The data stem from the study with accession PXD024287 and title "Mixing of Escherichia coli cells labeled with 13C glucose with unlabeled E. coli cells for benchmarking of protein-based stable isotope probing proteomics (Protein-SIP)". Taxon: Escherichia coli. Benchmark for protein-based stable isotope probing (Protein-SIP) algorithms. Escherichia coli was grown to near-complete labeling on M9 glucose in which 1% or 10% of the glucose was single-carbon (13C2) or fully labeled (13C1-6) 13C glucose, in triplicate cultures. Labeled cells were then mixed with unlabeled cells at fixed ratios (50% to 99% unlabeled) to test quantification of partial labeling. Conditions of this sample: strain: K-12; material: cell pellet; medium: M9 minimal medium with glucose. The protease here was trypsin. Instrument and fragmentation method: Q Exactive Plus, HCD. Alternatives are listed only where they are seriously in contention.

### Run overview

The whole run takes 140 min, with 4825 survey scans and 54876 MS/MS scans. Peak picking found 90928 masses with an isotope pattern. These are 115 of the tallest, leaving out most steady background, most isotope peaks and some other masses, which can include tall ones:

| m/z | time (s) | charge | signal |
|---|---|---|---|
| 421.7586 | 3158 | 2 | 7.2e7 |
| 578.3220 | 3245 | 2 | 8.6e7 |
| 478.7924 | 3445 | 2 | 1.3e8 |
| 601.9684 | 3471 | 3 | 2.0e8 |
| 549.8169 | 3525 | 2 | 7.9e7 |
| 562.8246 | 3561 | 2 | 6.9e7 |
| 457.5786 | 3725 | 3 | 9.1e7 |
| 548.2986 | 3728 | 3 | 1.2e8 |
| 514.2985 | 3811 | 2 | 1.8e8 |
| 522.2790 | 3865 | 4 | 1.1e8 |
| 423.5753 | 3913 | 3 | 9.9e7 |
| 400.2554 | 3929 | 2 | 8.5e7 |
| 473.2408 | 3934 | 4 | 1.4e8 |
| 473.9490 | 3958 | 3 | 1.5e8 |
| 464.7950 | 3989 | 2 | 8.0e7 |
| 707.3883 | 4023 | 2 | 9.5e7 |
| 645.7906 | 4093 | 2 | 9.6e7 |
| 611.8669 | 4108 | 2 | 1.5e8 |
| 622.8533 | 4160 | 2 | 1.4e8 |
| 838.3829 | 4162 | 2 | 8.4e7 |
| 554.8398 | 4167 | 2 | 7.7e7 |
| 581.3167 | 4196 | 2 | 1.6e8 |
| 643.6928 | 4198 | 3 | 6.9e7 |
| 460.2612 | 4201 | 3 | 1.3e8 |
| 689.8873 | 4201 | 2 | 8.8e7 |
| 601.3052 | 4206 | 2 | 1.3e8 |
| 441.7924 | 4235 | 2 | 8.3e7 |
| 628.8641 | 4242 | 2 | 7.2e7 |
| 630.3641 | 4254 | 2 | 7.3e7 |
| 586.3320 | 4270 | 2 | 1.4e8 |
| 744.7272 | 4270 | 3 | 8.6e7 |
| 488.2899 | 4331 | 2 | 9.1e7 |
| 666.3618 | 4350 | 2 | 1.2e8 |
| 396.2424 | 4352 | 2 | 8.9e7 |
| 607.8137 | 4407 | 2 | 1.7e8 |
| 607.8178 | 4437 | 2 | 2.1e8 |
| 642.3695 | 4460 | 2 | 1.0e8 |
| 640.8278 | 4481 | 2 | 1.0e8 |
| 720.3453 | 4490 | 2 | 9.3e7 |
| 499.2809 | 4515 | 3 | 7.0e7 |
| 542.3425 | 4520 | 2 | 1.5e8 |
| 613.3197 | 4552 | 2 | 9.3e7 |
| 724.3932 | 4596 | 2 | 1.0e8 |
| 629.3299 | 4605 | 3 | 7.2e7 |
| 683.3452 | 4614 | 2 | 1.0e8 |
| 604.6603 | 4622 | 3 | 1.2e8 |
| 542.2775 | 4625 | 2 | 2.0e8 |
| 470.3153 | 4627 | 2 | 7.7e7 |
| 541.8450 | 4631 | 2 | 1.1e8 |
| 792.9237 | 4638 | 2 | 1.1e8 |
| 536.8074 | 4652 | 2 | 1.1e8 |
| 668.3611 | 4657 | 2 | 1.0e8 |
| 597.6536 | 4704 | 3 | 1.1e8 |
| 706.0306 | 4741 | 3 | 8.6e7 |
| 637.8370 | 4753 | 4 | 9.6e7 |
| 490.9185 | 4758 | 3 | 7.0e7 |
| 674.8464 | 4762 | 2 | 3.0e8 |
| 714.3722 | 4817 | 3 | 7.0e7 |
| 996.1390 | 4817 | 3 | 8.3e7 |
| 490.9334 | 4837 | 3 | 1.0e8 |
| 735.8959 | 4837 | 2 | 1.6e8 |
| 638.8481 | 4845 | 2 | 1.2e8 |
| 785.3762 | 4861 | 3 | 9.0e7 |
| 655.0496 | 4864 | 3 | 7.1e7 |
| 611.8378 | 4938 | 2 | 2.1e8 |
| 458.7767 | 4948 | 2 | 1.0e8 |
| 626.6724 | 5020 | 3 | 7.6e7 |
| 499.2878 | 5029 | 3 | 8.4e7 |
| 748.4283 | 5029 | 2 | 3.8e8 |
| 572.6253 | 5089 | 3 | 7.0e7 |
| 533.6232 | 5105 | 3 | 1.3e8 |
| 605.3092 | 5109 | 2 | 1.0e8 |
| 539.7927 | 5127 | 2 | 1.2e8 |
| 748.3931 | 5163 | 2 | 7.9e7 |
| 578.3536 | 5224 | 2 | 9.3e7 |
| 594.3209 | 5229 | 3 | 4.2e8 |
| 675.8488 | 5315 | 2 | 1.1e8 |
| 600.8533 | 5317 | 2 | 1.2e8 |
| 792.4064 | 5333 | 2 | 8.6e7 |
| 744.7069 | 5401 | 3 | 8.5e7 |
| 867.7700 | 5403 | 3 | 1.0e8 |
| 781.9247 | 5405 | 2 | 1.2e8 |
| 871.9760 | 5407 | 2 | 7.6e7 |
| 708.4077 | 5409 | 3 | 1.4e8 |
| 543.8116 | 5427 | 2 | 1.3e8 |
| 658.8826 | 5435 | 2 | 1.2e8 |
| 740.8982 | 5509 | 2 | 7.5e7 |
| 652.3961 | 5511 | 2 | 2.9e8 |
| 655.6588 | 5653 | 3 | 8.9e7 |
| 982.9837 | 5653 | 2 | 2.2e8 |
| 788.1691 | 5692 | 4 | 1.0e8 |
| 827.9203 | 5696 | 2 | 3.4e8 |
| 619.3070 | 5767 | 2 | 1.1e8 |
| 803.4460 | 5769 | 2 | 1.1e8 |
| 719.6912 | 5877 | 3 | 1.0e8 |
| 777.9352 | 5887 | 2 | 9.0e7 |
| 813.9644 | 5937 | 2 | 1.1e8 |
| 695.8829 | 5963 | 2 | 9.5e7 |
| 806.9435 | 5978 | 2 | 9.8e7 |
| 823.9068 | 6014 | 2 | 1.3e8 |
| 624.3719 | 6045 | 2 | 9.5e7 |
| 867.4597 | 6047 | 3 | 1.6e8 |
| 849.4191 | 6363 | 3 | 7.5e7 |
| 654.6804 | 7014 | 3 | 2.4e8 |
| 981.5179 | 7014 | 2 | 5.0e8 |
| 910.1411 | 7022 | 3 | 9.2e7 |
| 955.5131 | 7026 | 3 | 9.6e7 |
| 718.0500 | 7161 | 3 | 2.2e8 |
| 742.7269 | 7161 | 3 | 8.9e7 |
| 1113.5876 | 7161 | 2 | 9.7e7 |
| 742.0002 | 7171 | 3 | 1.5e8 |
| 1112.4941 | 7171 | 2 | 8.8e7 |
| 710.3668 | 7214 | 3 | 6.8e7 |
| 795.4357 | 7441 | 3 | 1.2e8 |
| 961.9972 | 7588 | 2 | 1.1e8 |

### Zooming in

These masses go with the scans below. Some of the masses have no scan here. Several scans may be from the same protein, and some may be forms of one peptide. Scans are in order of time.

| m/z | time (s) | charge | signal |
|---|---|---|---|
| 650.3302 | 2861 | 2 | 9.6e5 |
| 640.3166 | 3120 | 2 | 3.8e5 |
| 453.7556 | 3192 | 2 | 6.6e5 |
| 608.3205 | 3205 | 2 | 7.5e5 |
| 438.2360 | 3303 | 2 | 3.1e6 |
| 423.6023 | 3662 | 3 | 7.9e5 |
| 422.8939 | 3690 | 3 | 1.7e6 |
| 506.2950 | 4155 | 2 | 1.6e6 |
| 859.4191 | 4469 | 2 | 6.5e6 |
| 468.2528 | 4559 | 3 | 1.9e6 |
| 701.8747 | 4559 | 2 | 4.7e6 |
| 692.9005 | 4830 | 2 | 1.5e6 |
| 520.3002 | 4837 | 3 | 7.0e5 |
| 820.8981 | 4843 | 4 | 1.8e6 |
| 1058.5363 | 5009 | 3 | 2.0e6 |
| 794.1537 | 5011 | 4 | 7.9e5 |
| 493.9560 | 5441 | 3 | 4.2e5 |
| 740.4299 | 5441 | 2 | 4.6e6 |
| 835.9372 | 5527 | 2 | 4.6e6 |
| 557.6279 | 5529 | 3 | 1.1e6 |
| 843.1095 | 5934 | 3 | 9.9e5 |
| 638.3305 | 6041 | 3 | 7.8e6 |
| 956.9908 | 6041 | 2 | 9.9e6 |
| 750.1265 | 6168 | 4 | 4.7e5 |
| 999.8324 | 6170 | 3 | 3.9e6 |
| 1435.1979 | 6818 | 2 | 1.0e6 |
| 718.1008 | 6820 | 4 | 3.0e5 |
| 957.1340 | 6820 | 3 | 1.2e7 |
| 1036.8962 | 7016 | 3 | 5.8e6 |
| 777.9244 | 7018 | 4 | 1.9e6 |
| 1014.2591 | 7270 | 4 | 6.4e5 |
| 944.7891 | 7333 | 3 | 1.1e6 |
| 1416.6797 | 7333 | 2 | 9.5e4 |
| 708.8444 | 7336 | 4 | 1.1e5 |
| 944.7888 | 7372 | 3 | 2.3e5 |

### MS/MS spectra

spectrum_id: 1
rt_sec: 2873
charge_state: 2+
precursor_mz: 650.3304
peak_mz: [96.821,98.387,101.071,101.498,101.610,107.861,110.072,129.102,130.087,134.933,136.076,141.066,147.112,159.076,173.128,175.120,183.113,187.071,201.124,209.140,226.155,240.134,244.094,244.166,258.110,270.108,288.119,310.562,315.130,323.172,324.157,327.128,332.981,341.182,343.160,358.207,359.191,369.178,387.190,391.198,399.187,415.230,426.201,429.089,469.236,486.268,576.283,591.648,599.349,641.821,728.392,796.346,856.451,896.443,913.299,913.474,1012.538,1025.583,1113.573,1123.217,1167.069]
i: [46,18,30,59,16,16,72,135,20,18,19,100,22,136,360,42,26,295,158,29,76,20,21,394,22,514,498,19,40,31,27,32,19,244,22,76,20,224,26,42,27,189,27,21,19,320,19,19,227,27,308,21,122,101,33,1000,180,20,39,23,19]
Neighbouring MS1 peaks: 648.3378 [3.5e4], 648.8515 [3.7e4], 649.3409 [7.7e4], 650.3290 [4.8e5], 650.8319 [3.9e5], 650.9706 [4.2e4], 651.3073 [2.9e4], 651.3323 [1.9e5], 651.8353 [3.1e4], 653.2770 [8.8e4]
Sequence: GETVGQELAGNPK
Conf.: 0.99
Marked peaks:
913.474  y9
270.108  b3-H2O
288.119  b3
244.166  y2
173.128  internal TV-CO
486.268  y5
728.392  y7
187.071  b2
341.182  y3-NH3
599.349  y6
369.178  b4-H2O
415.230  y4
1012.538  y10
201.124  internal TV
159.076  a2
129.102  y1-H2O
856.451  y8
896.443  y9-NH3
226.155  y2-H2O
358.207  y3
315.130  internal GQE
1113.573  y11
101.071  imm(Q)
641.821  p-NH3++
426.201  b5-H2O
183.113  internal TV-H2O
387.190  b4
147.112  y1
258.110  internal QE
359.191  a4
130.087  y1-NH3
469.236  y5-NH3

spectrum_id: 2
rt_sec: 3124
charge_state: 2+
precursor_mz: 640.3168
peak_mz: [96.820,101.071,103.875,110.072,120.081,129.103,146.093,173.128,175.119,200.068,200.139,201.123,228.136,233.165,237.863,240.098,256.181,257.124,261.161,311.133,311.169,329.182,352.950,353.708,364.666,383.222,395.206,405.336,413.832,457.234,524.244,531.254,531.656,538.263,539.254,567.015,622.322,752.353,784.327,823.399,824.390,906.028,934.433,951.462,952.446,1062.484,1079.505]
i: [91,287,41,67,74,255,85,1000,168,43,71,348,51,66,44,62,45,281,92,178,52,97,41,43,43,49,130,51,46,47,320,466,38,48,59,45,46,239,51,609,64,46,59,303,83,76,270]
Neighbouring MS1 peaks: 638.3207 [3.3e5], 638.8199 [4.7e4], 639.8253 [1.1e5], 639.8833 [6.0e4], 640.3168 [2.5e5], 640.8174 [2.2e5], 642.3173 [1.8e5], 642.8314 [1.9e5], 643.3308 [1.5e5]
Sequence: TVQQAIDEGYR
Conf.: 0.99
Marked peaks:
173.128  a2
823.399  y7
531.254  y9-H2O++
201.123  b2
524.244  y4
951.462  y8
101.071  imm(Q)
257.124  internal QQ
1079.505  y9
752.353  y6
311.133  y5-H2O++
175.119  y1
395.206  y3
329.182  b3
1062.484  y9-NH3
200.139  internal VQ-CO
934.433  y8-NH3
311.169  b3-H2O
228.136  internal VQ
457.234  b4

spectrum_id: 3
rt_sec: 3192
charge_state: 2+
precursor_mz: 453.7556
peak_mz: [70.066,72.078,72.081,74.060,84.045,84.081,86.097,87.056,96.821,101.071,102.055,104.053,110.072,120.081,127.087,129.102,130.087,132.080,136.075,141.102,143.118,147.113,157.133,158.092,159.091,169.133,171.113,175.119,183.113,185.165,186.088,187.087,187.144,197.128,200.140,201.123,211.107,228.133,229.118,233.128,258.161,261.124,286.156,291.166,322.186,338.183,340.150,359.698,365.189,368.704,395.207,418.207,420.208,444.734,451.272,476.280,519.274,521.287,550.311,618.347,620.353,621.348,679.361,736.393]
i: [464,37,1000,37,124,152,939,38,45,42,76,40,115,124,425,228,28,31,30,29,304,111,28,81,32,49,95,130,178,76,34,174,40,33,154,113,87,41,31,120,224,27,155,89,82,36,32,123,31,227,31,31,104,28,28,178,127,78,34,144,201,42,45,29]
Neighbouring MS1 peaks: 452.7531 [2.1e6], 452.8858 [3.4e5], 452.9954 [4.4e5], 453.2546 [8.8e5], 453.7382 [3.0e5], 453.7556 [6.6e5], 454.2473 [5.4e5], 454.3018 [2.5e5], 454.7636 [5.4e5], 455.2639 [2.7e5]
Sequence: GIPYTTVR
Conf.: 0.80
Could also be: another sequence or form (0.20)
Marked peaks:
72.081  imm(V)
86.097  imm(L/I)
70.066  imm(P)
143.118  a2
368.704  y6++
183.113  internal TV-H2O
476.280  y4
175.119  y1
359.698  y6-H2O++
233.128  internal PY-CO
201.123  internal TV
171.113  b2
158.092  y1-NH3
74.060  imm(T)
136.075  imm(Y)
736.393  y6
261.124  internal PY
Apparently also in the isolation window: VWVVEGSK/2 at m/z 452.25, with y1 147.113, b2 286.156, y3 291.166, y4 420.208, y5 519.274, y6 618.347

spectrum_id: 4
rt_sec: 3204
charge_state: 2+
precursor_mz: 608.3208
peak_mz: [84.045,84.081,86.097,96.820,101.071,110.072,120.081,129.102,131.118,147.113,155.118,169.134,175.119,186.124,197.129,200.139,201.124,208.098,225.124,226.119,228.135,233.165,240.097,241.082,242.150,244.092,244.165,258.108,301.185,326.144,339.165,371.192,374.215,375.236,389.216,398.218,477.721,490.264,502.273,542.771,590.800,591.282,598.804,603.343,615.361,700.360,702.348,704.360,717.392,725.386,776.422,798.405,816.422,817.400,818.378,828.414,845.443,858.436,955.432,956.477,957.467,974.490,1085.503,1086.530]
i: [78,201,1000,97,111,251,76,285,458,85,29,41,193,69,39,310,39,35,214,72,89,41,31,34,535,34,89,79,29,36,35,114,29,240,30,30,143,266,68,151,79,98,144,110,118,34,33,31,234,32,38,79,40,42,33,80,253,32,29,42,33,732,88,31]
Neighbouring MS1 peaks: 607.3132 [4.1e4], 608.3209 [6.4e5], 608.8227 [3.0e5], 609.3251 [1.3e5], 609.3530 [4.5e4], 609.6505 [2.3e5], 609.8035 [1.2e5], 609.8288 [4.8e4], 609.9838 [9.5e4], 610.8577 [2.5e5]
Sequence: LQEQNIDSLR
Conf.: 0.99
Marked peaks:
86.097  imm(L/I)
974.490  y8
242.150  b2
200.139  internal NI-CO
490.264  y4
845.443  y7
375.236  y3
717.392  y6
225.124  b2-NH3
175.119  y1
542.771  y9-H2O++
371.192  b3
101.071  imm(Q)
603.343  y5
228.135  internal NI
828.414  y7-NH3
258.108  internal QE
84.045  imm(E-H2O)
956.477  y8-H2O
201.124  internal SL
700.360  y6-NH3
957.467  y8-NH3
240.097  internal QE-H2O

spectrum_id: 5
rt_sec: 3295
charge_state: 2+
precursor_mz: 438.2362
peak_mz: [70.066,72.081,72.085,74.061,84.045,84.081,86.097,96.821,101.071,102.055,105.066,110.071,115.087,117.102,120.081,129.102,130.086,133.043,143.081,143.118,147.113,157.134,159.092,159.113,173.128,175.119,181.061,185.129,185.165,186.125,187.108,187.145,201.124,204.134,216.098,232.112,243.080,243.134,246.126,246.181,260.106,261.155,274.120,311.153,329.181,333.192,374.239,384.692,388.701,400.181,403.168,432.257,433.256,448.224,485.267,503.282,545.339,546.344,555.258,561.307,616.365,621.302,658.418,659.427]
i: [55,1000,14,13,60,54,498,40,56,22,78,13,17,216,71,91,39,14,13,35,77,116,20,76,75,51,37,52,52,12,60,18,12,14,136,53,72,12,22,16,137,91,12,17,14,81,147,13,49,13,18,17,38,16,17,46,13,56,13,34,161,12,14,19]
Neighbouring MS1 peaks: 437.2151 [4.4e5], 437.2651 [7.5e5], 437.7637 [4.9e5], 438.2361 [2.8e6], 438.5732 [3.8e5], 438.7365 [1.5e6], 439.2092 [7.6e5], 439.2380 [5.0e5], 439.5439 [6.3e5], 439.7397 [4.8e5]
Sequence: VC(+57.02)LELGGK
Conf.: 0.99
Marked peaks:
72.081  imm(V)
86.097  imm(L/I)
616.365  y6
374.239  y4
260.106  b2
129.102  y1-H2O
261.155  y3
147.113  y1
84.045  imm(E-H2O)
187.108  y2-NH3
84.081  imm(K-NH3)
232.112  a2
388.701  y7++
503.282  y5
130.086  y1-NH3
102.055  imm(E)
246.126  internal C(+57.02)L-CO
403.168  internal C(+57.02)LE
485.267  y5-H2O
133.043  imm(C(cam))
204.134  y2
243.134  internal LE
274.120  internal C(+57.02)L
186.125  y2-H2O

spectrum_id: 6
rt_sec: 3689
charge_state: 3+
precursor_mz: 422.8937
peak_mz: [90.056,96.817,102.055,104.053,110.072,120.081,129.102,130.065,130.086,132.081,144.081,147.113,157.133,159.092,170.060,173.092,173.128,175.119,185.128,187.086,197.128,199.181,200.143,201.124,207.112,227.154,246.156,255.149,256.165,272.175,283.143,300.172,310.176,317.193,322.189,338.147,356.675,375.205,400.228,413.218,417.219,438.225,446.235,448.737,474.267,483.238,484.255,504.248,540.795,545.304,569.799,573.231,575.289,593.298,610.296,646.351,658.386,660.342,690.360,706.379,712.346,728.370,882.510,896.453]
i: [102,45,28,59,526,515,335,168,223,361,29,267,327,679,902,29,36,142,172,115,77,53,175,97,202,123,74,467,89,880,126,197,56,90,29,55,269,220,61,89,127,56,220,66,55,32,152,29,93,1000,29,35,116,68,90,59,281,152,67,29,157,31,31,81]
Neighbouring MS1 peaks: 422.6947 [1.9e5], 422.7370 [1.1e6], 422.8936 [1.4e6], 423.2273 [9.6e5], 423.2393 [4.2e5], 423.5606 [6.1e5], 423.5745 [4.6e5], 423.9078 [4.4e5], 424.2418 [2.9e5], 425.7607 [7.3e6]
Sequence: WLAAIHAEPMK
Conf.: 0.99
Marked peaks:
272.175  a2
159.092  imm(W)
110.072  imm(H)
129.102  y1-H2O
356.675  y6++
147.113  y1
130.086  y1-NH3
375.205  y3
300.172  b2
712.346  y6
484.255  y9++
417.219  p-NH3+++
575.289  y5
540.795  y10++
413.218  y7++
256.165  internal LAA
896.453  y8
448.737  y8++
104.053  imm(M)
338.147  internal HAE
504.248  y4
322.189  internal AIH
102.055  imm(E)
Apparently also in the isolation window: WIVEAAR/2 at m/z 422.74, with y1 175.119, y2 246.156, y3 317.193, y4 446.235, y5 545.304, y6 658.386

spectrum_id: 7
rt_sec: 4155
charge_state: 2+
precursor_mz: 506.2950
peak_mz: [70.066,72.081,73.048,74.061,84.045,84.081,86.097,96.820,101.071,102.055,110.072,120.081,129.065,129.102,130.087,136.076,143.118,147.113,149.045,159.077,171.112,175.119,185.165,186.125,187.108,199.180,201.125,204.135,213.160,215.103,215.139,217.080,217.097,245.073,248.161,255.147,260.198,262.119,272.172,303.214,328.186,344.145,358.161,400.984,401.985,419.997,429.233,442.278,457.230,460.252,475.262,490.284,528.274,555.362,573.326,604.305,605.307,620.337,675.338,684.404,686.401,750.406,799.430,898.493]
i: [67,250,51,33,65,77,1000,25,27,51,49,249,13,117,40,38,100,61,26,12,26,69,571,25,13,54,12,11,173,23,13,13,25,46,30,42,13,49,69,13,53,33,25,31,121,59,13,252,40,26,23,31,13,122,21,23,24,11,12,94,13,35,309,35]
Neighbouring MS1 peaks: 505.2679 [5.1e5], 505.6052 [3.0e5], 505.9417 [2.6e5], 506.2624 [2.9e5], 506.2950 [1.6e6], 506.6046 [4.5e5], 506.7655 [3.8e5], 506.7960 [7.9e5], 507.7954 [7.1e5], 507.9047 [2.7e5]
Sequence: IVDEIGLPR
Conf.: 0.99
Marked peaks:
86.097  imm(L/I)
185.165  a2
799.430  y7
442.278  y4
72.081  imm(V)
213.160  b2
555.362  y5
143.118  internal IG-CO
684.404  y6
175.119  y1
272.172  y2
70.066  imm(P)
84.045  imm(E-H2O)
328.186  b3
102.055  imm(E)
255.147  y2-NH3
457.230  b4
898.493  y8
344.145  internal VDE
171.112  internal IG
358.161  internal DEI
215.103  internal VD
187.108  internal VD-CO
429.233  a4

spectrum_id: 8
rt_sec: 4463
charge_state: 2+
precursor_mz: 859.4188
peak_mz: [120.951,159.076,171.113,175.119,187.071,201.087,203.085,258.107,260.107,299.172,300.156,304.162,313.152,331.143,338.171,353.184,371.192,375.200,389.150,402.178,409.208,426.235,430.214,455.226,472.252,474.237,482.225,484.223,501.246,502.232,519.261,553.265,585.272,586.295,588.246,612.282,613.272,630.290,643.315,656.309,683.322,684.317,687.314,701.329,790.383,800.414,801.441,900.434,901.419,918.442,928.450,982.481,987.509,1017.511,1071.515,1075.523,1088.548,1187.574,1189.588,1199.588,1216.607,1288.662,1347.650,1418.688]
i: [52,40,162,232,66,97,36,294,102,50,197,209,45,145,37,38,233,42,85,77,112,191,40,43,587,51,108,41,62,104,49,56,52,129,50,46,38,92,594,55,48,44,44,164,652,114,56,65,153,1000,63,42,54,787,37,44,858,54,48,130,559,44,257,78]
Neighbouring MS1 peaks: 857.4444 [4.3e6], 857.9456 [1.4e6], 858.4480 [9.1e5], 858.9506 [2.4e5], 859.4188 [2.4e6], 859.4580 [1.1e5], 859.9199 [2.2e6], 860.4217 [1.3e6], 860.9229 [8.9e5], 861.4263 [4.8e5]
Sequence: LGEAMQAVQFGNPAER
Conf.: 0.99
Marked peaks:
918.442  y8
1088.548  y10
1017.511  y9
790.383  y7
643.315  y6
472.252  y4
1216.607  y11
258.107  internal GEA
1347.650  y12
371.192  b4
175.119  y1
304.162  y2
300.156  b3
701.329  b7
171.113  b2
901.419  y8-NH3
331.143  internal AMQ
1199.588  y11-NH3
586.295  y5
502.232  b5
260.107  internal MQ
201.087  internal EA
630.290  b6
389.150  internal GEAM
1418.688  y13
402.178  internal AMQA
187.071  internal GE
900.434  y8-H2O
928.450  b9
474.237  a5
299.172  internal QAV
683.322  b7-H2O
612.282  b6-H2O
1075.523  b10
455.226  y4-NH3
375.200  y3
484.223  b5-H2O
430.214  internal MQAV
159.076  internal GE-CO
353.184  b4-H2O
1071.515  y10-NH3
203.085  internal AM

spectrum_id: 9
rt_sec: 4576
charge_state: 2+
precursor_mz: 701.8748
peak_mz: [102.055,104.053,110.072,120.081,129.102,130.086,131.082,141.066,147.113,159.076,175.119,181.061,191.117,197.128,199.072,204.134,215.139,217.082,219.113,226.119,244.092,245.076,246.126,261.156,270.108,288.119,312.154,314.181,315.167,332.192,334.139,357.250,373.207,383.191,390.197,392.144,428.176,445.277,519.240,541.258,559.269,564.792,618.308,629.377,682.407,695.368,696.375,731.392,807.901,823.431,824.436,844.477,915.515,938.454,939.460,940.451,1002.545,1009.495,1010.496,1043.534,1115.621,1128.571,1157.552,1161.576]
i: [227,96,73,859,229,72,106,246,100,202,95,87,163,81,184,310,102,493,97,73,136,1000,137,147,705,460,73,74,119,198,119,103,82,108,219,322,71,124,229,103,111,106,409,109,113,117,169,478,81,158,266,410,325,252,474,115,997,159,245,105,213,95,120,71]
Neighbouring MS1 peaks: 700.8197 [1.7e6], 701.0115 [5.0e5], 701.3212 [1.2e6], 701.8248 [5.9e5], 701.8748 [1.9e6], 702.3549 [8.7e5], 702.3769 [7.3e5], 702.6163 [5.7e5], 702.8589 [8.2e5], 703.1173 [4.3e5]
Sequence: ASEISALIVEEGGK
Conf.: 0.99
Marked peaks:
1002.545  y10
270.108  b3-H2O
217.082  internal SE
731.392  y7
288.119  b3
844.477  y8
618.308  y6
915.515  y9
204.134  y2
141.066  b2-H2O
129.102  y1-H2O
519.240  y5
102.055  imm(E)
390.197  y4
1115.621  y11
159.076  b2
199.072  internal SE-H2O
261.156  y3
244.092  internal EGG
559.269  b6
383.191  b4-H2O
131.082  a2
541.258  b6-H2O
147.113  y1
130.086  y1-NH3
Apparently also in the isolation window: DEFADGASYLQGK/2 at m/z 700.82, with b2 245.076, y3 332.192, b3 392.144, y4 445.277, y6 695.368, y8 823.431, y9 938.454, y10 1009.495

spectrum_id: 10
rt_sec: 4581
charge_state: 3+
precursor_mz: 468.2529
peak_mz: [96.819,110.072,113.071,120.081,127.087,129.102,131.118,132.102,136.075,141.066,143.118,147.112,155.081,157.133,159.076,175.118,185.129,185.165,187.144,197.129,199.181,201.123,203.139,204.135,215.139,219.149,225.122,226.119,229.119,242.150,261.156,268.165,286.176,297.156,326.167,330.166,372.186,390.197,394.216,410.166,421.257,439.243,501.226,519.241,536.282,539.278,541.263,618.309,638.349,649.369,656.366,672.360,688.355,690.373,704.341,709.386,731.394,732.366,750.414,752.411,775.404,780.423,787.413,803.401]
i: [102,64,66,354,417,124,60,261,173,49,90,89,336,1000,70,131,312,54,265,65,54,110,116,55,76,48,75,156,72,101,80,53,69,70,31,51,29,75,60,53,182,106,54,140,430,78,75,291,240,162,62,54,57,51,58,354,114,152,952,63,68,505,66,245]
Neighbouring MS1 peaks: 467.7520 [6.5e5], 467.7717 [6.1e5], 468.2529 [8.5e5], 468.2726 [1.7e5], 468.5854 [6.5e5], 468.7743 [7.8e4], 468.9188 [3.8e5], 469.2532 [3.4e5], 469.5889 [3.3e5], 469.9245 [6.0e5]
Same neutral mass as scan 9, at another charge and at about the same time. Recurring here: that scan's b2, y1, y2, y3, y4, y5, y6 and y7.
Sequence: ASEISALIVEEGGK
Conf.: 0.90
Marked peaks:
618.309  y6
519.241  y5
129.102  y1-H2O
731.394  y7
147.112  y1
261.156  y3
541.263  b6-H2O
390.197  y4
159.076  b2
204.135  y2
672.360  b7
501.226  y5-H2O
141.066  b2-H2O
372.186  y4-H2O
Apparently also in the isolation window: AITIDFVR/2 at m/z 467.77, with y1 175.118, b2 185.129, b3 286.176, y3 421.257, y4 536.282, y5 649.369, y6 750.414

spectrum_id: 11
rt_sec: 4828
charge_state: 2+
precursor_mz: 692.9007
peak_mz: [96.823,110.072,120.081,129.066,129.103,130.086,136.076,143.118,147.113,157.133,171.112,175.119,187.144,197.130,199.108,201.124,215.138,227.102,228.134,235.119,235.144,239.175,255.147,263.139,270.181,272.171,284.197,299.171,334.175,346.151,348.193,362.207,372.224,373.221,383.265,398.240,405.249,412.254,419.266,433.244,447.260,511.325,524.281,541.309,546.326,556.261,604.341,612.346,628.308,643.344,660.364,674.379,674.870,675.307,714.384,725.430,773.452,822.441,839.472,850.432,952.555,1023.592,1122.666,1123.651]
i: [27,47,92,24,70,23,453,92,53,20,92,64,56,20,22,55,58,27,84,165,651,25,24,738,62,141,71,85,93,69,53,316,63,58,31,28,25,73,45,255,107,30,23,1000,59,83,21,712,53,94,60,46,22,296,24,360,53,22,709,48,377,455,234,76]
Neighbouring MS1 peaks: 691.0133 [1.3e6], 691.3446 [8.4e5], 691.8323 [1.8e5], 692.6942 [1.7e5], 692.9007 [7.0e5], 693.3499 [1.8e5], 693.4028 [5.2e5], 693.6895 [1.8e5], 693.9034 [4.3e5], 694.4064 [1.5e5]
Sequence: YVVALNLAPATPR
Conf.: 0.99
Marked peaks:
541.309  y5
263.139  b2
612.346  y6
839.472  y8
235.144  a2
1023.592  y10
136.076  imm(Y)
952.555  y9
725.430  y7
362.207  b3
433.244  b4
1122.666  y11
272.171  y2
643.344  b6-NH3
171.112  internal VA
143.118  internal VA-CO
299.171  internal ALN
228.134  internal LN
412.254  internal ALNL
284.197  internal VAL
175.119  y1
270.181  internal VVA
546.326  b5
373.221  y3
773.452  b7
383.265  internal VVAL
398.240  internal VALN
405.249  a4
255.147  y2-NH3
524.281  y5-NH3
822.441  y8-NH3
199.108  internal TP

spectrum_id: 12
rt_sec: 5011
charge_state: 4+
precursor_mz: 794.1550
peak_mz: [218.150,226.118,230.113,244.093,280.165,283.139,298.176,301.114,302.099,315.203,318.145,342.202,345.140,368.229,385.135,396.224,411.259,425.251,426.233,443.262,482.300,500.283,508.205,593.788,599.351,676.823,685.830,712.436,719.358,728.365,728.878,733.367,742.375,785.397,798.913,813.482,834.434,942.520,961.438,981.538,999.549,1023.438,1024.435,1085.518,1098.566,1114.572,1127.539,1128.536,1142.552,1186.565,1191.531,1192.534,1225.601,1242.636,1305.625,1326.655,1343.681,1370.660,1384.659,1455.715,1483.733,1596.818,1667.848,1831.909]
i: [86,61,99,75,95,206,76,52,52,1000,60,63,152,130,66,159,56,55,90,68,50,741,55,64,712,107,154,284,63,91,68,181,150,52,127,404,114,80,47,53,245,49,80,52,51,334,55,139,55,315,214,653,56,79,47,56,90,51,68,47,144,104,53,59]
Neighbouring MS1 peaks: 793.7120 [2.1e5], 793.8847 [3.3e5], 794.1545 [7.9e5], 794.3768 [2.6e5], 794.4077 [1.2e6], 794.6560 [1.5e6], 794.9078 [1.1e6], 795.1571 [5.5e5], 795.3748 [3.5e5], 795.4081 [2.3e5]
Sequence: VLENAEGDRTTPSIIAYTQDGETLVGQPAK
Conf.: 0.99
Marked peaks:
315.203  y3
500.283  y5
599.351  y6
813.482  y8
1114.572  y11
1186.565  b11
712.436  y7
999.549  y10
283.139  internal GQP
733.367  b14-H2O++
685.830  b13++
345.140  internal TQD
742.375  b14++
1483.733  b14
798.913  b15++
834.434  b16++
676.823  b13-H2O++
1596.818  b15
230.113  internal TQ
426.233  y4-NH3
1343.681  y13
218.150  y2
942.520  y9
1242.636  y12
298.176  y3-NH3
244.093  internal EN
443.262  y4
593.788  b11++
342.202  b3
226.118  internal QP
411.259  internal PSII
1225.601  y12-NH3
1326.655  y13-NH3
508.205  internal YTQD
425.251  y4-H2O
981.538  y10-H2O
1667.848  b16
301.114  internal QDG
1085.518  b10
302.099  internal EGD
1370.660  b13
482.300  internal PSIIA

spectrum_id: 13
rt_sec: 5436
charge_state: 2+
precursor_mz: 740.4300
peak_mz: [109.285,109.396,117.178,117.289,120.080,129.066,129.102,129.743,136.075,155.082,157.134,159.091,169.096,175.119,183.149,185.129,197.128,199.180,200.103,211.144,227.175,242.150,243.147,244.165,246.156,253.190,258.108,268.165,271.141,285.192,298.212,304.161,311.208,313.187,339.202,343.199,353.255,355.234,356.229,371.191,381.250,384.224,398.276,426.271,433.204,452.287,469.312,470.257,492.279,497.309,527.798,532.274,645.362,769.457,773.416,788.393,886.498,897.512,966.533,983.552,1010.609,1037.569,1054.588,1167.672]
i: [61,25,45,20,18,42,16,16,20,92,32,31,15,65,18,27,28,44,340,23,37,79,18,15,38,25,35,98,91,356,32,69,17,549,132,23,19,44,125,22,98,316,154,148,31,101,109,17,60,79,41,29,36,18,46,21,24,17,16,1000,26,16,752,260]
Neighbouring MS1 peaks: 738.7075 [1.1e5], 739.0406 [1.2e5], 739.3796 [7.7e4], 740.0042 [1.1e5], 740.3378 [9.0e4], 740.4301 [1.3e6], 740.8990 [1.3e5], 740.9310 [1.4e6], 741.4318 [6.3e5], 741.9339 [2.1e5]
Sequence: AGALIAPIQIVEER
Conf.: 0.99
Marked peaks:
983.552  y8
1054.588  y9
313.187  b4
285.192  a4
200.103  b3
1167.672  y10
398.276  a5
426.271  b5
339.202  internal PIQ
469.312  a6
452.287  internal PIQI
242.150  internal IQ
497.309  b6
304.161  y2
175.119  y1
492.279  y8++
773.416  y6
355.234  internal IQI
199.180  internal LI-CO
129.066  b2
527.798  y9++
227.175  internal LI
645.362  y5
298.212  internal ALI
157.134  internal AL-CO
433.204  y3
532.274  y4
185.129  internal AL
886.498  y7
211.144  internal PI
183.149  internal PI-CO
966.533  y8-NH3
1037.569  y9-NH3
169.096  internal AP

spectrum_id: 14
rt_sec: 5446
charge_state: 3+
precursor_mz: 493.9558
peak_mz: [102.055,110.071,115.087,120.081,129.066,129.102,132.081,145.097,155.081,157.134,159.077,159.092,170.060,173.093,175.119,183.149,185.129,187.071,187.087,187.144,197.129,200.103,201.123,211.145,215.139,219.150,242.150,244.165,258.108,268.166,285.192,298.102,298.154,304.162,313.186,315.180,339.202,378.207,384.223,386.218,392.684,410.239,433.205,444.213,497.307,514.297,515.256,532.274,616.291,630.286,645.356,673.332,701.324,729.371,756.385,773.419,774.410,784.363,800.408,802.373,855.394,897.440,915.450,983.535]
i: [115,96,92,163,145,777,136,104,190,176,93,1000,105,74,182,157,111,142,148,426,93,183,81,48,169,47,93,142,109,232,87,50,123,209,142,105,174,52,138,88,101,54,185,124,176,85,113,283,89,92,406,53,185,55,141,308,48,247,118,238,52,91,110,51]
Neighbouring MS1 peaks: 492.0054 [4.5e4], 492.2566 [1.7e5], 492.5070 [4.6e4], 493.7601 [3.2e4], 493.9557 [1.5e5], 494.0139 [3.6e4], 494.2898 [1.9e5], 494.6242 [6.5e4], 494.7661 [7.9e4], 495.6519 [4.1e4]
The same neutral mass as scan 13, at another charge and at about the same time. The peaks in common include that scan's b4, b6, y1, y2, y3, y4, y5 and y6.
Sequence: AGALIAPIQIVEER
Conf.: 0.99
Marked peaks:
645.356  y5
773.419  y6
532.274  y4
304.162  y2
433.205  y3
200.103  b3
175.119  y1
497.307  b6
339.202  internal PIQ
129.066  b2
313.186  b4
756.385  y6-NH3
102.055  imm(E)
242.150  internal GAL
285.192  a4
410.239  internal APIQ
378.207  y6-H2O++

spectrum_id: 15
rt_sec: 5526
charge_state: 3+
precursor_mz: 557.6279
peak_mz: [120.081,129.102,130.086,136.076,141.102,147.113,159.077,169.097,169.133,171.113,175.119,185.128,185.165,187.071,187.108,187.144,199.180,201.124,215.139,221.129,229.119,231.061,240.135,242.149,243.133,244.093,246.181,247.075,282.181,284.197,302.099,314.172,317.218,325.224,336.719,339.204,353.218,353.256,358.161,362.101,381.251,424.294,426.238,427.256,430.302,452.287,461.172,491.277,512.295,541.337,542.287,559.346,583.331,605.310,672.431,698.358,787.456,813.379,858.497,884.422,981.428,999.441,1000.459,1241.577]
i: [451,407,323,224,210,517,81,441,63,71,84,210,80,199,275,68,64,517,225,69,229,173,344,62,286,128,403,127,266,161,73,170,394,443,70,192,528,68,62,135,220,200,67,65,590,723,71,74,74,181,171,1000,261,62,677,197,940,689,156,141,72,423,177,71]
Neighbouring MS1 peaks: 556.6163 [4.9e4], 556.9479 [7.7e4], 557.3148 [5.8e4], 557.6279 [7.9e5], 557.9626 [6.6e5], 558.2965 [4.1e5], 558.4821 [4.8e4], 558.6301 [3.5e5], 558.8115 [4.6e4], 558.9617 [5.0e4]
Sequence: APAIVMDDADLELAVK
Conf.: 0.95
Marked peaks:
559.346  y5
787.456  y7
452.287  b5
813.379  b8
672.431  y6
430.302  y4
353.218  b4
147.113  y1
201.124  internal DL-CO
325.224  a4
169.097  b2
999.441  b10
129.102  y1-H2O
246.181  y2
317.218  y3
240.135  b3
130.086  y1-NH3
243.133  internal LE
282.181  internal PAI
583.331  b6
229.119  internal DL
215.139  internal LE-CO
381.251  internal PAIV
185.128  internal AI
141.102  a2
424.294  a5
187.071  internal DA
698.358  b7
541.337  y5-H2O
231.061  internal DD
314.172  internal ELA
284.197  internal AIV
858.497  y8
884.422  b9
362.101  internal MDD
247.075  internal MD
159.077  internal DA-CO
302.099  internal DDA
981.428  b10-H2O
171.113  internal AV
461.172  internal VMDD
1241.577  b12
336.719  y6++
427.256  internal LELA
358.161  internal DLE

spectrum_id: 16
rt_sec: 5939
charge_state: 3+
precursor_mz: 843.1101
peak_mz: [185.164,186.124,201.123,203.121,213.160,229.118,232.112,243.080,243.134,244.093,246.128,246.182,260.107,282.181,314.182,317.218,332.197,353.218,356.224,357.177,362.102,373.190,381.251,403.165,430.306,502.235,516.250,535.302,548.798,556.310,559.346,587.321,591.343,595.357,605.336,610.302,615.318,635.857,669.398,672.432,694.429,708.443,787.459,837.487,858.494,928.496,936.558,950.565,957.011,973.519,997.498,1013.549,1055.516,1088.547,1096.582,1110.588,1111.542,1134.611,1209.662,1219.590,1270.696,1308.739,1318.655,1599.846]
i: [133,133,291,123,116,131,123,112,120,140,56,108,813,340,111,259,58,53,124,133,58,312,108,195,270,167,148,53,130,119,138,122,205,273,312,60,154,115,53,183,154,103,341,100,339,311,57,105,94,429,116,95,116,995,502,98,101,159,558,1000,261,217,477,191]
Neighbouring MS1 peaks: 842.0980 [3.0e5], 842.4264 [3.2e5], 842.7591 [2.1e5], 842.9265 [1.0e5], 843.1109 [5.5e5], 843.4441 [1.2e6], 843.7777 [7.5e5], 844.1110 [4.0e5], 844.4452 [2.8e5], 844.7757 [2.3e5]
Compared with scan 15, this peptide measures about 856.45 Da heavier. Shared peaks include scan 15's y2, y3, y4, y5, y6, y7 and y8. Shifted by that mass: scan 15's b3 to 1096.582 (b11 here), b4 to 1209.662 (b12 here), b5 to 1308.739 (b13 here).
Sequence: VC(+57.02)LELGGKAPAIVMDDADLELAVK
Conf.: 0.99
Marked peaks:
1219.590  y11
1088.547  y10
260.107  b2
1209.662  b12
1096.582  b11
1318.655  y12
973.519  y9
787.459  y7
282.181  internal PAI
858.494  y8
373.190  b3
605.336  b12++
928.496  b9
201.123  internal DL-CO
430.306  y4
317.218  y3
1308.739  b13
403.165  internal C(+57.02)LE
1599.846  y15
672.432  y6
502.235  b4
1134.611  y22++
615.318  b5
516.250  internal C(+57.02)LEL
559.346  y5
186.124  internal GK
357.177  internal ELGG
185.164  internal IV-CO
229.118  internal DL
548.798  b11++
232.112  a2
587.321  a5
243.134  internal LE
213.160  internal IV
314.182  internal GGKA
246.182  y2
381.251  internal PAIV
1013.549  y20++
957.011  y19++
610.302  y11++
362.102  internal MDD
353.218  internal APAI

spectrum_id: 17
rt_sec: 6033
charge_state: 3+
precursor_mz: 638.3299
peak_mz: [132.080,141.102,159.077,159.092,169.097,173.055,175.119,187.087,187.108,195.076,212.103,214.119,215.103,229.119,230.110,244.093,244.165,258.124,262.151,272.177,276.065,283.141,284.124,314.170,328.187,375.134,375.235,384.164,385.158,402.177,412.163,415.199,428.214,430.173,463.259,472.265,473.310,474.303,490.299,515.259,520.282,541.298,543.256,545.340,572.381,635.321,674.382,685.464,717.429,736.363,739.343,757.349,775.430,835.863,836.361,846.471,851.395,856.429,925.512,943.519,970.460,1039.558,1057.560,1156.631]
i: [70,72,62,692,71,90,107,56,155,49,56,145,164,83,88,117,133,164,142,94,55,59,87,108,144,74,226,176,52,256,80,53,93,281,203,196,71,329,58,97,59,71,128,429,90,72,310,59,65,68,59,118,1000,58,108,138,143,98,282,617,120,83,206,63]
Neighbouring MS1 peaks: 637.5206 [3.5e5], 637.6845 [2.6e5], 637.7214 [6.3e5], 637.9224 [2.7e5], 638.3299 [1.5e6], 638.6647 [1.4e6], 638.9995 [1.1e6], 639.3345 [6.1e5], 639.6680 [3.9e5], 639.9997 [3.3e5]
Sequence: GDAWIDVVNPATEAVISR
Conf.: 0.99
Marked peaks:
775.430  y7
159.092  imm(W)
943.519  y9
545.340  y5
474.303  y4
674.382  y6
925.512  y9-H2O
430.173  b4
402.177  a4
375.235  y3
1057.560  y10
463.259  y9-H2O++
472.265  y9++
258.124  internal AW
215.103  internal DV
187.108  internal DV-CO
214.119  internal VN
328.187  internal IDV
262.151  y2
846.471  y8
543.256  b5
970.460  b9
757.349  b7
244.093  b3
314.170  internal DVV
175.119  y1
515.259  a5
428.214  internal DVVN
173.055  b2
1039.558  y10-H2O
229.119  internal ID
412.163  b4-H2O
141.102  internal PA-CO
169.097  internal PA
1156.631  y11
283.141  internal NPA
520.282  y10-H2O++
739.343  b7-H2O
212.103  internal NP
415.199  internal WID
Apparently also in the isolation window: DC(+57.02)VLVDDMIDTGGTLC(+57.02)K/3 at m/z 637.96, with b2 276.065, b3 375.134, y6 635.321, y7 736.363, y8 851.395

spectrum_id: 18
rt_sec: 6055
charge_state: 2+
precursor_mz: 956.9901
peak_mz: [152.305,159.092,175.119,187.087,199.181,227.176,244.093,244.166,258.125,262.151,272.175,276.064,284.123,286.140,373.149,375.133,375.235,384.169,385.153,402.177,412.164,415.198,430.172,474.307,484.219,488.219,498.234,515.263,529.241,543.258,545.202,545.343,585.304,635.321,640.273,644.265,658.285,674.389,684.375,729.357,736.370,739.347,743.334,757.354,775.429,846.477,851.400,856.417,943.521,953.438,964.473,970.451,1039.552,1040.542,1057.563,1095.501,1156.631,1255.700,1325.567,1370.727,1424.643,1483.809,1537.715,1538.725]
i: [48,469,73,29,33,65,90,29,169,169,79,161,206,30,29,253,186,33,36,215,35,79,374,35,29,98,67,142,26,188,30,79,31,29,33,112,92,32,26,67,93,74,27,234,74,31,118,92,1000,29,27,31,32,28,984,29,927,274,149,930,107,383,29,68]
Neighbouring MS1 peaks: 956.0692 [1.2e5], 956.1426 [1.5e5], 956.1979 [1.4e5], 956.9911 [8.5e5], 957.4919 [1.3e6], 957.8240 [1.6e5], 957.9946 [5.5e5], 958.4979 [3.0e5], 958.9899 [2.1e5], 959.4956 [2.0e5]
Same neutral mass as scan 17, in a different charge state and at about the same time. The peaks in common include scan 17's y4, y5, y6, y7, y8, y9, y10 and y11.
Sequence: GDAWIDVVNPATEAVISR
Conf.: 0.99
Marked peaks:
943.521  y9
1057.563  y10
1370.727  y13
1156.631  y11
159.092  imm(W)
1483.809  y14
430.172  b4
1255.700  y12
757.354  b7
402.177  a4
543.258  b5
375.235  y3
258.125  internal AW
262.151  y2
515.263  a5
658.285  b6
856.417  b8
244.093  b3
545.343  y5
415.198  internal WID
775.429  y7
739.347  b7-H2O
175.119  y1
729.357  a7
412.164  b4-H2O
474.307  y4
640.273  b6-H2O
1039.552  y10-H2O
674.389  y6
846.477  y8
970.451  b9
373.149  internal DAW
953.438  b9-NH3
1040.542  y10-NH3
Apparently also in the isolation window: DC(+57.02)VLVDDMIDTGGTLC(+57.02)K/2 at m/z 956.42, with b2 276.064, b3 375.133, b4 488.219, y6 635.321, y7 736.370, y9 964.473, y12 1325.567, y13 1424.643, y14 1537.715

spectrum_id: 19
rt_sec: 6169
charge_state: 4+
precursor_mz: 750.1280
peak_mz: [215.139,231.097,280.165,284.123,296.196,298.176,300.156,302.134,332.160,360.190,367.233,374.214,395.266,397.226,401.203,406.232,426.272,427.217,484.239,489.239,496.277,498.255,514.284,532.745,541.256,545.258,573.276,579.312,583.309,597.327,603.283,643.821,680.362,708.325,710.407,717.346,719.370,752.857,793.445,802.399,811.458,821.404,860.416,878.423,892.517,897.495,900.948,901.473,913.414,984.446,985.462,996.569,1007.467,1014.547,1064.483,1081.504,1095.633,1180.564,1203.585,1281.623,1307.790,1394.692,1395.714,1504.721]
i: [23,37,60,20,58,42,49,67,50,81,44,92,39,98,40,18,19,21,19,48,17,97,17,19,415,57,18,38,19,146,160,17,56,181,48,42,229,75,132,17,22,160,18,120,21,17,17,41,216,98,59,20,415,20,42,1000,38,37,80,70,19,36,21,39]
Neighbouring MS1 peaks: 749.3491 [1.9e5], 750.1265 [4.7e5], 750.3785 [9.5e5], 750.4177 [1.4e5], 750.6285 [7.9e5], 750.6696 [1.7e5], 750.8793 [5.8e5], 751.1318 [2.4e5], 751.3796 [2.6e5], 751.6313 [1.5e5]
Sequence: KTAEDYLGEPVTEAVITVPAYFNDAQR
Conf.: 0.99
Marked peaks:
1081.504  y9
541.256  y9++
1007.467  b9
913.414  y7
708.325  b6
603.283  y5
821.404  b7
597.327  internal PVTEAV
878.423  b8
984.446  y8
498.255  internal PVTEA
374.214  y3
1203.585  b11
752.857  b14++
1281.623  y11
302.134  internal TAE
280.165  internal PVT-H2O
545.258  b5
332.160  internal PAY
300.156  internal LGE
489.239  y4
1064.483  y9-NH3
298.176  internal PVT
717.346  b13++
401.203  internal VTEA
1504.721  b14
1180.564  y10
231.097  internal TE
1394.692  y12
215.139  internal IT
427.217  internal EPVT
284.123  internal GEP
532.745  y9-NH3++
860.416  b8-H2O
802.399  b15++
643.821  b12-H2O++
900.948  b17-NH3++

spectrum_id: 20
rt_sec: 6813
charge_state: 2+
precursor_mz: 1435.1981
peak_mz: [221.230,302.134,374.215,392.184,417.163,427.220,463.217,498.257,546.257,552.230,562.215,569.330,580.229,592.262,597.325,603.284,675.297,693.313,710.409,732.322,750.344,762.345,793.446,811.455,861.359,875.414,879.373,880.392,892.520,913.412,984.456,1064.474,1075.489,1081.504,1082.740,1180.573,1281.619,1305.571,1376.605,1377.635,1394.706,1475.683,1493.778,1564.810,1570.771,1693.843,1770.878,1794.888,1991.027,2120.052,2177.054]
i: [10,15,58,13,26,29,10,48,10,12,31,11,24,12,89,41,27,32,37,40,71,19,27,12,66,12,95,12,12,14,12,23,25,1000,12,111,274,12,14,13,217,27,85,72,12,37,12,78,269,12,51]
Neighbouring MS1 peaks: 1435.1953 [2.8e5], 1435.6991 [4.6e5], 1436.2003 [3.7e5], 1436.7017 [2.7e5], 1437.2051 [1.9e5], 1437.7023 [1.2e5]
Compared with scan 19, the neutral mass is about 128.10 Da lighter. Recurring here: scan 19's y3, y5, y7, y8, y9, y10, y11 and y12. Moved by the same mass: that scan's b5 to 417.163 (b4 here), b6 to 580.229 (b5 here), b7 to 693.313 (b6 here), b9 to 879.373 (b8 here), b11 to 1075.489 (b10 here).
Sequence: TAEDYLGEPVTEAVITVPAYFNDAQR
Conf.: 0.99
Marked peaks:
1081.504  y9
1281.619  y11
1991.027  y18
1394.706  y12
1180.573  y10
879.373  b8
597.325  internal PVTEAV
1493.778  y13
1794.888  y16
1564.810  y14
750.344  b7
861.359  b8-H2O
374.215  y3
2177.054  y20
498.257  internal PVTEA
603.284  y5
732.322  b7-H2O
1693.843  y15
693.313  b6
562.215  b5-H2O
427.220  internal EPVT
675.297  b6-H2O
1475.683  b14
417.163  b4
1075.489  b10
580.229  b5
1064.474  y9-NH3
302.134  b3
913.412  y7
1376.605  b13
392.184  internal DYL
1305.571  b12
552.230  a5
2120.052  b20
1570.771  b15-H2O
1770.878  b17-H2O
984.456  y8
463.217  internal YLGE

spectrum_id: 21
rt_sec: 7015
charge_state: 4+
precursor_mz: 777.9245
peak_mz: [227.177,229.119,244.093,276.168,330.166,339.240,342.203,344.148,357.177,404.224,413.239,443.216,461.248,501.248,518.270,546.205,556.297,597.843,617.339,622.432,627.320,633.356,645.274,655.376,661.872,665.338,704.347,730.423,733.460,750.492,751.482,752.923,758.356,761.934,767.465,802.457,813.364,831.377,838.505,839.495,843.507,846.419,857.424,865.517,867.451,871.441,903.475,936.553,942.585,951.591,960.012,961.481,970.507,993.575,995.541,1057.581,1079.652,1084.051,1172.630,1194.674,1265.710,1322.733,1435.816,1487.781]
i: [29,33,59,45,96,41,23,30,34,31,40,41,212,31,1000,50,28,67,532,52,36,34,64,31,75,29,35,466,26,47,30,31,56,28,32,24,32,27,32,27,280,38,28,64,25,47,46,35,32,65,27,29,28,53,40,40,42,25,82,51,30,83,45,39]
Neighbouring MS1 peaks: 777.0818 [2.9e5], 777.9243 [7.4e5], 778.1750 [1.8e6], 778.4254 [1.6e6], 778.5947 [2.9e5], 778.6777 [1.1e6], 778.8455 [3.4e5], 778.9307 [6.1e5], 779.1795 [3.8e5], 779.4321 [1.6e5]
Sequence: SIEPLKVALQDAGLSVSDIDDVILVGGQTR
Conf.: 0.99
Marked peaks:
518.270  y5
617.339  y6
730.423  y7
843.507  y8
461.248  y4
330.166  b3
1322.733  b13
1172.630  y11
661.872  b13++
597.843  b11++
951.591  b9
244.093  internal QD
622.432  internal PLKVAL
1194.674  b11
903.475  b18-H2O++
1435.816  b14
276.168  y2
1079.652  b10
339.240  internal PLK
443.216  internal IDDV
1487.781  y14
633.356  b12++
357.177  internal LQD
229.119  internal DI
767.465  b7
838.505  b8
942.585  y9
501.248  y5-NH3
404.224  y3
752.923  b15-H2O++
1265.710  b12
344.148  internal DID
227.177  internal IL
761.934  b15++
1084.051  b21++
802.457  b16-H2O++

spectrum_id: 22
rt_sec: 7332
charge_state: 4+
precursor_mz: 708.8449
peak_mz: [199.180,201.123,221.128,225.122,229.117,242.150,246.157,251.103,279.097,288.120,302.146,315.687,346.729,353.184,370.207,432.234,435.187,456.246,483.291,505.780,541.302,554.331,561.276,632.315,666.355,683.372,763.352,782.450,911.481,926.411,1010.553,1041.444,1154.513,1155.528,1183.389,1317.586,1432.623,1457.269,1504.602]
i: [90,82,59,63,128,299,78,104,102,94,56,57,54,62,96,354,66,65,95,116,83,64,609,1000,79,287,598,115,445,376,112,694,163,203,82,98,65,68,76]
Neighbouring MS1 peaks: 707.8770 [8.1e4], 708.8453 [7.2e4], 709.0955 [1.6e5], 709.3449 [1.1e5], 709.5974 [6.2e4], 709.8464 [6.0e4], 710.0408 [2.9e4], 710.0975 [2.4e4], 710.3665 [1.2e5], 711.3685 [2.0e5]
Sequence: IQQLAEVEVAFTADYIDYMAEWAR
Conf.: 0.99
Marked peaks:
632.315  y5
1041.444  y8
561.276  y4
763.352  y6
911.481  b8
926.411  y7
432.234  y3
242.150  b2
683.372  b6
1154.513  y9
229.117  internal EV
782.450  b7
1010.553  b9
251.103  internal DY-CO
279.097  internal DY
1317.586  y10
370.207  b3
483.291  b4
288.120  internal TAD
201.123  internal EV-CO
246.157  y2
435.187  internal FTAD
1432.623  y11
554.331  b5
225.122  b2-NH3
353.184  b3-NH3

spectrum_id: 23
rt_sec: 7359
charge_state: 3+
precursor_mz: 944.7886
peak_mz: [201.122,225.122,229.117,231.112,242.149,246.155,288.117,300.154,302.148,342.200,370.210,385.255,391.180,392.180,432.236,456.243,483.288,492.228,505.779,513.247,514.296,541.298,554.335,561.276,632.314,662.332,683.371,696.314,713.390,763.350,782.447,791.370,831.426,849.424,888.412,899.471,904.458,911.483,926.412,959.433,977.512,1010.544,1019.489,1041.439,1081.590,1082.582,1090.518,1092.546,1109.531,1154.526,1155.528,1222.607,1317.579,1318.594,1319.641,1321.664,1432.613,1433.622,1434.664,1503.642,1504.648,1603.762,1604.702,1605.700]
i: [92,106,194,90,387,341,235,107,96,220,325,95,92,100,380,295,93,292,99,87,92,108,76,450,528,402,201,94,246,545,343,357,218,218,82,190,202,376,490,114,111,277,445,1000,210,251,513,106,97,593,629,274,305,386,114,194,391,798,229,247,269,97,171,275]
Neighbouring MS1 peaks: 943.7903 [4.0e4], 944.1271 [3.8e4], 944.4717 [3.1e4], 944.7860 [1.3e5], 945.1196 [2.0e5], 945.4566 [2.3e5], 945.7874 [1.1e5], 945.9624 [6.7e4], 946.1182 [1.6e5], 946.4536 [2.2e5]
The same neutral mass as scan 22, in a different charge state and at about the same time. Recurring here: that scan's y4, y5, y6, y7, y8, y9, y10 and y11.
Sequence: IQQLAEVEVAFTADYIDYMAEWAR
Conf.: 0.99
Marked peaks:
1041.439  y8
1155.528  y9 isotope
1154.526  y9
763.350  y6
632.314  y5
926.412  y7
561.276  y4
1432.613  y11
242.149  b2
1318.594  y10 isotope
432.236  y3
911.483  b8
782.447  b7
246.155  y2
370.210  b3
1317.579  y10
1010.544  b9
1605.700  y13 isotope
1504.648  y12 isotope
1503.642  y12
288.117  internal TAD
1081.590  b10
683.371  b6
229.117  internal EV
1604.702  y13
300.154  internal AEV
225.122  b2-NH3
392.180  internal DYI
483.288  b4
201.122  internal EV-CO
554.335  b5

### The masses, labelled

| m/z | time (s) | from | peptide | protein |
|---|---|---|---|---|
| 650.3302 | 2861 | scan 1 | GETVGQELAGNPK | aldA |
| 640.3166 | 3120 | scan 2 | TVQQAIDEGYR | secD |
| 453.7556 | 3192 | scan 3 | GIPYTTVR (uncertain) | secD, if the peptide is right |
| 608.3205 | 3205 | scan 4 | LQEQNIDSLR | secD |
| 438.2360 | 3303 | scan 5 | VC(+57.02)LELGGK | aldA |
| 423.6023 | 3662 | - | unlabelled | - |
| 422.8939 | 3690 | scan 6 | WLAAIHAEPMK | secD |
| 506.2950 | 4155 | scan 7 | IVDEIGLPR | aldA |
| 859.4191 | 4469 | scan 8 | LGEAMQAVQFGNPAER | aldA |
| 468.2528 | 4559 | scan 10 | ASEISALIVEEGGK | aldA |
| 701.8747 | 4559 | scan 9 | ASEISALIVEEGGK | aldA |
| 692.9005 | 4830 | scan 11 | YVVALNLAPATPR | secD |
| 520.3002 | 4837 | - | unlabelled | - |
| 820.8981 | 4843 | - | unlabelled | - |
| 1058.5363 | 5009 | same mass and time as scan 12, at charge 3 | VLENAEGDRTTPSIIAYTQDGETLVGQPAK | dnaK |
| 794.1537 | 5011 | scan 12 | VLENAEGDRTTPSIIAYTQDGETLVGQPAK | dnaK |
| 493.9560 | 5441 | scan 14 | AGALIAPIQIVEER | secD |
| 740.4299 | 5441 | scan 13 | AGALIAPIQIVEER | secD |
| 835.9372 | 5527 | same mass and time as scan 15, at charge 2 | APAIVMDDADLELAVK | aldA |
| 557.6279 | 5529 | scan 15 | APAIVMDDADLELAVK | aldA |
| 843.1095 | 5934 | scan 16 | VC(+57.02)LELGGKAPAIVMDDADLELAVK | aldA |
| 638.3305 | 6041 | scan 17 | GDAWIDVVNPATEAVISR | aldA |
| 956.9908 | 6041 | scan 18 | GDAWIDVVNPATEAVISR | aldA |
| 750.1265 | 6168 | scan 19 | KTAEDYLGEPVTEAVITVPAYFNDAQR | dnaK |
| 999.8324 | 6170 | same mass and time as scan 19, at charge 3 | KTAEDYLGEPVTEAVITVPAYFNDAQR | dnaK |
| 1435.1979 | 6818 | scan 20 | TAEDYLGEPVTEAVITVPAYFNDAQR | dnaK |
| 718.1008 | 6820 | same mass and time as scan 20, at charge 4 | TAEDYLGEPVTEAVITVPAYFNDAQR | dnaK |
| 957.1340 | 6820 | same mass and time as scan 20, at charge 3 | TAEDYLGEPVTEAVITVPAYFNDAQR | dnaK |
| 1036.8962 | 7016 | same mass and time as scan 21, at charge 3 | SIEPLKVALQDAGLSVSDIDDVILVGGQTR | dnaK |
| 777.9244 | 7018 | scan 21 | SIEPLKVALQDAGLSVSDIDDVILVGGQTR | dnaK |
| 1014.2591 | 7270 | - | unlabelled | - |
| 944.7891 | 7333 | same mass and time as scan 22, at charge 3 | IQQLAEVEVAFTADYIDYMAEWAR | aldA |
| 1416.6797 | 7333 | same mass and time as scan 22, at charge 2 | IQQLAEVEVAFTADYIDYMAEWAR | aldA |
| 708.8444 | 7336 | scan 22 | IQQLAEVEVAFTADYIDYMAEWAR | aldA |
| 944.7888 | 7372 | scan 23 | IQQLAEVEVAFTADYIDYMAEWAR | aldA |

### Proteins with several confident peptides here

- Scans 1, 5, 7, 8, 9, 10, 15, 16, 17, 18, 22 and 23: 9 peptides of Lactaldehyde dehydrogenase (aldA, P25553). These scans cover residues 20-37, 83-120, 191-199, 209-221, 248-271 and 305-320 of its 479 residues.
- Scans 2, 4, 6, 11, 13 and 14: 5 peptides of Protein translocase subunit SecD (secD, P0AG91). These scans cover residues 99-122, 146-155, 426-439 and 537-547 of its 615 residues. Scan 3 may belong here too.
- Scans 12, 19, 20 and 21: 4 peptides of Chaperone protein DnaK (dnaK, P0A6Z0). These scans cover residues 26-55, 125-151 and 316-345 of its 638 residues.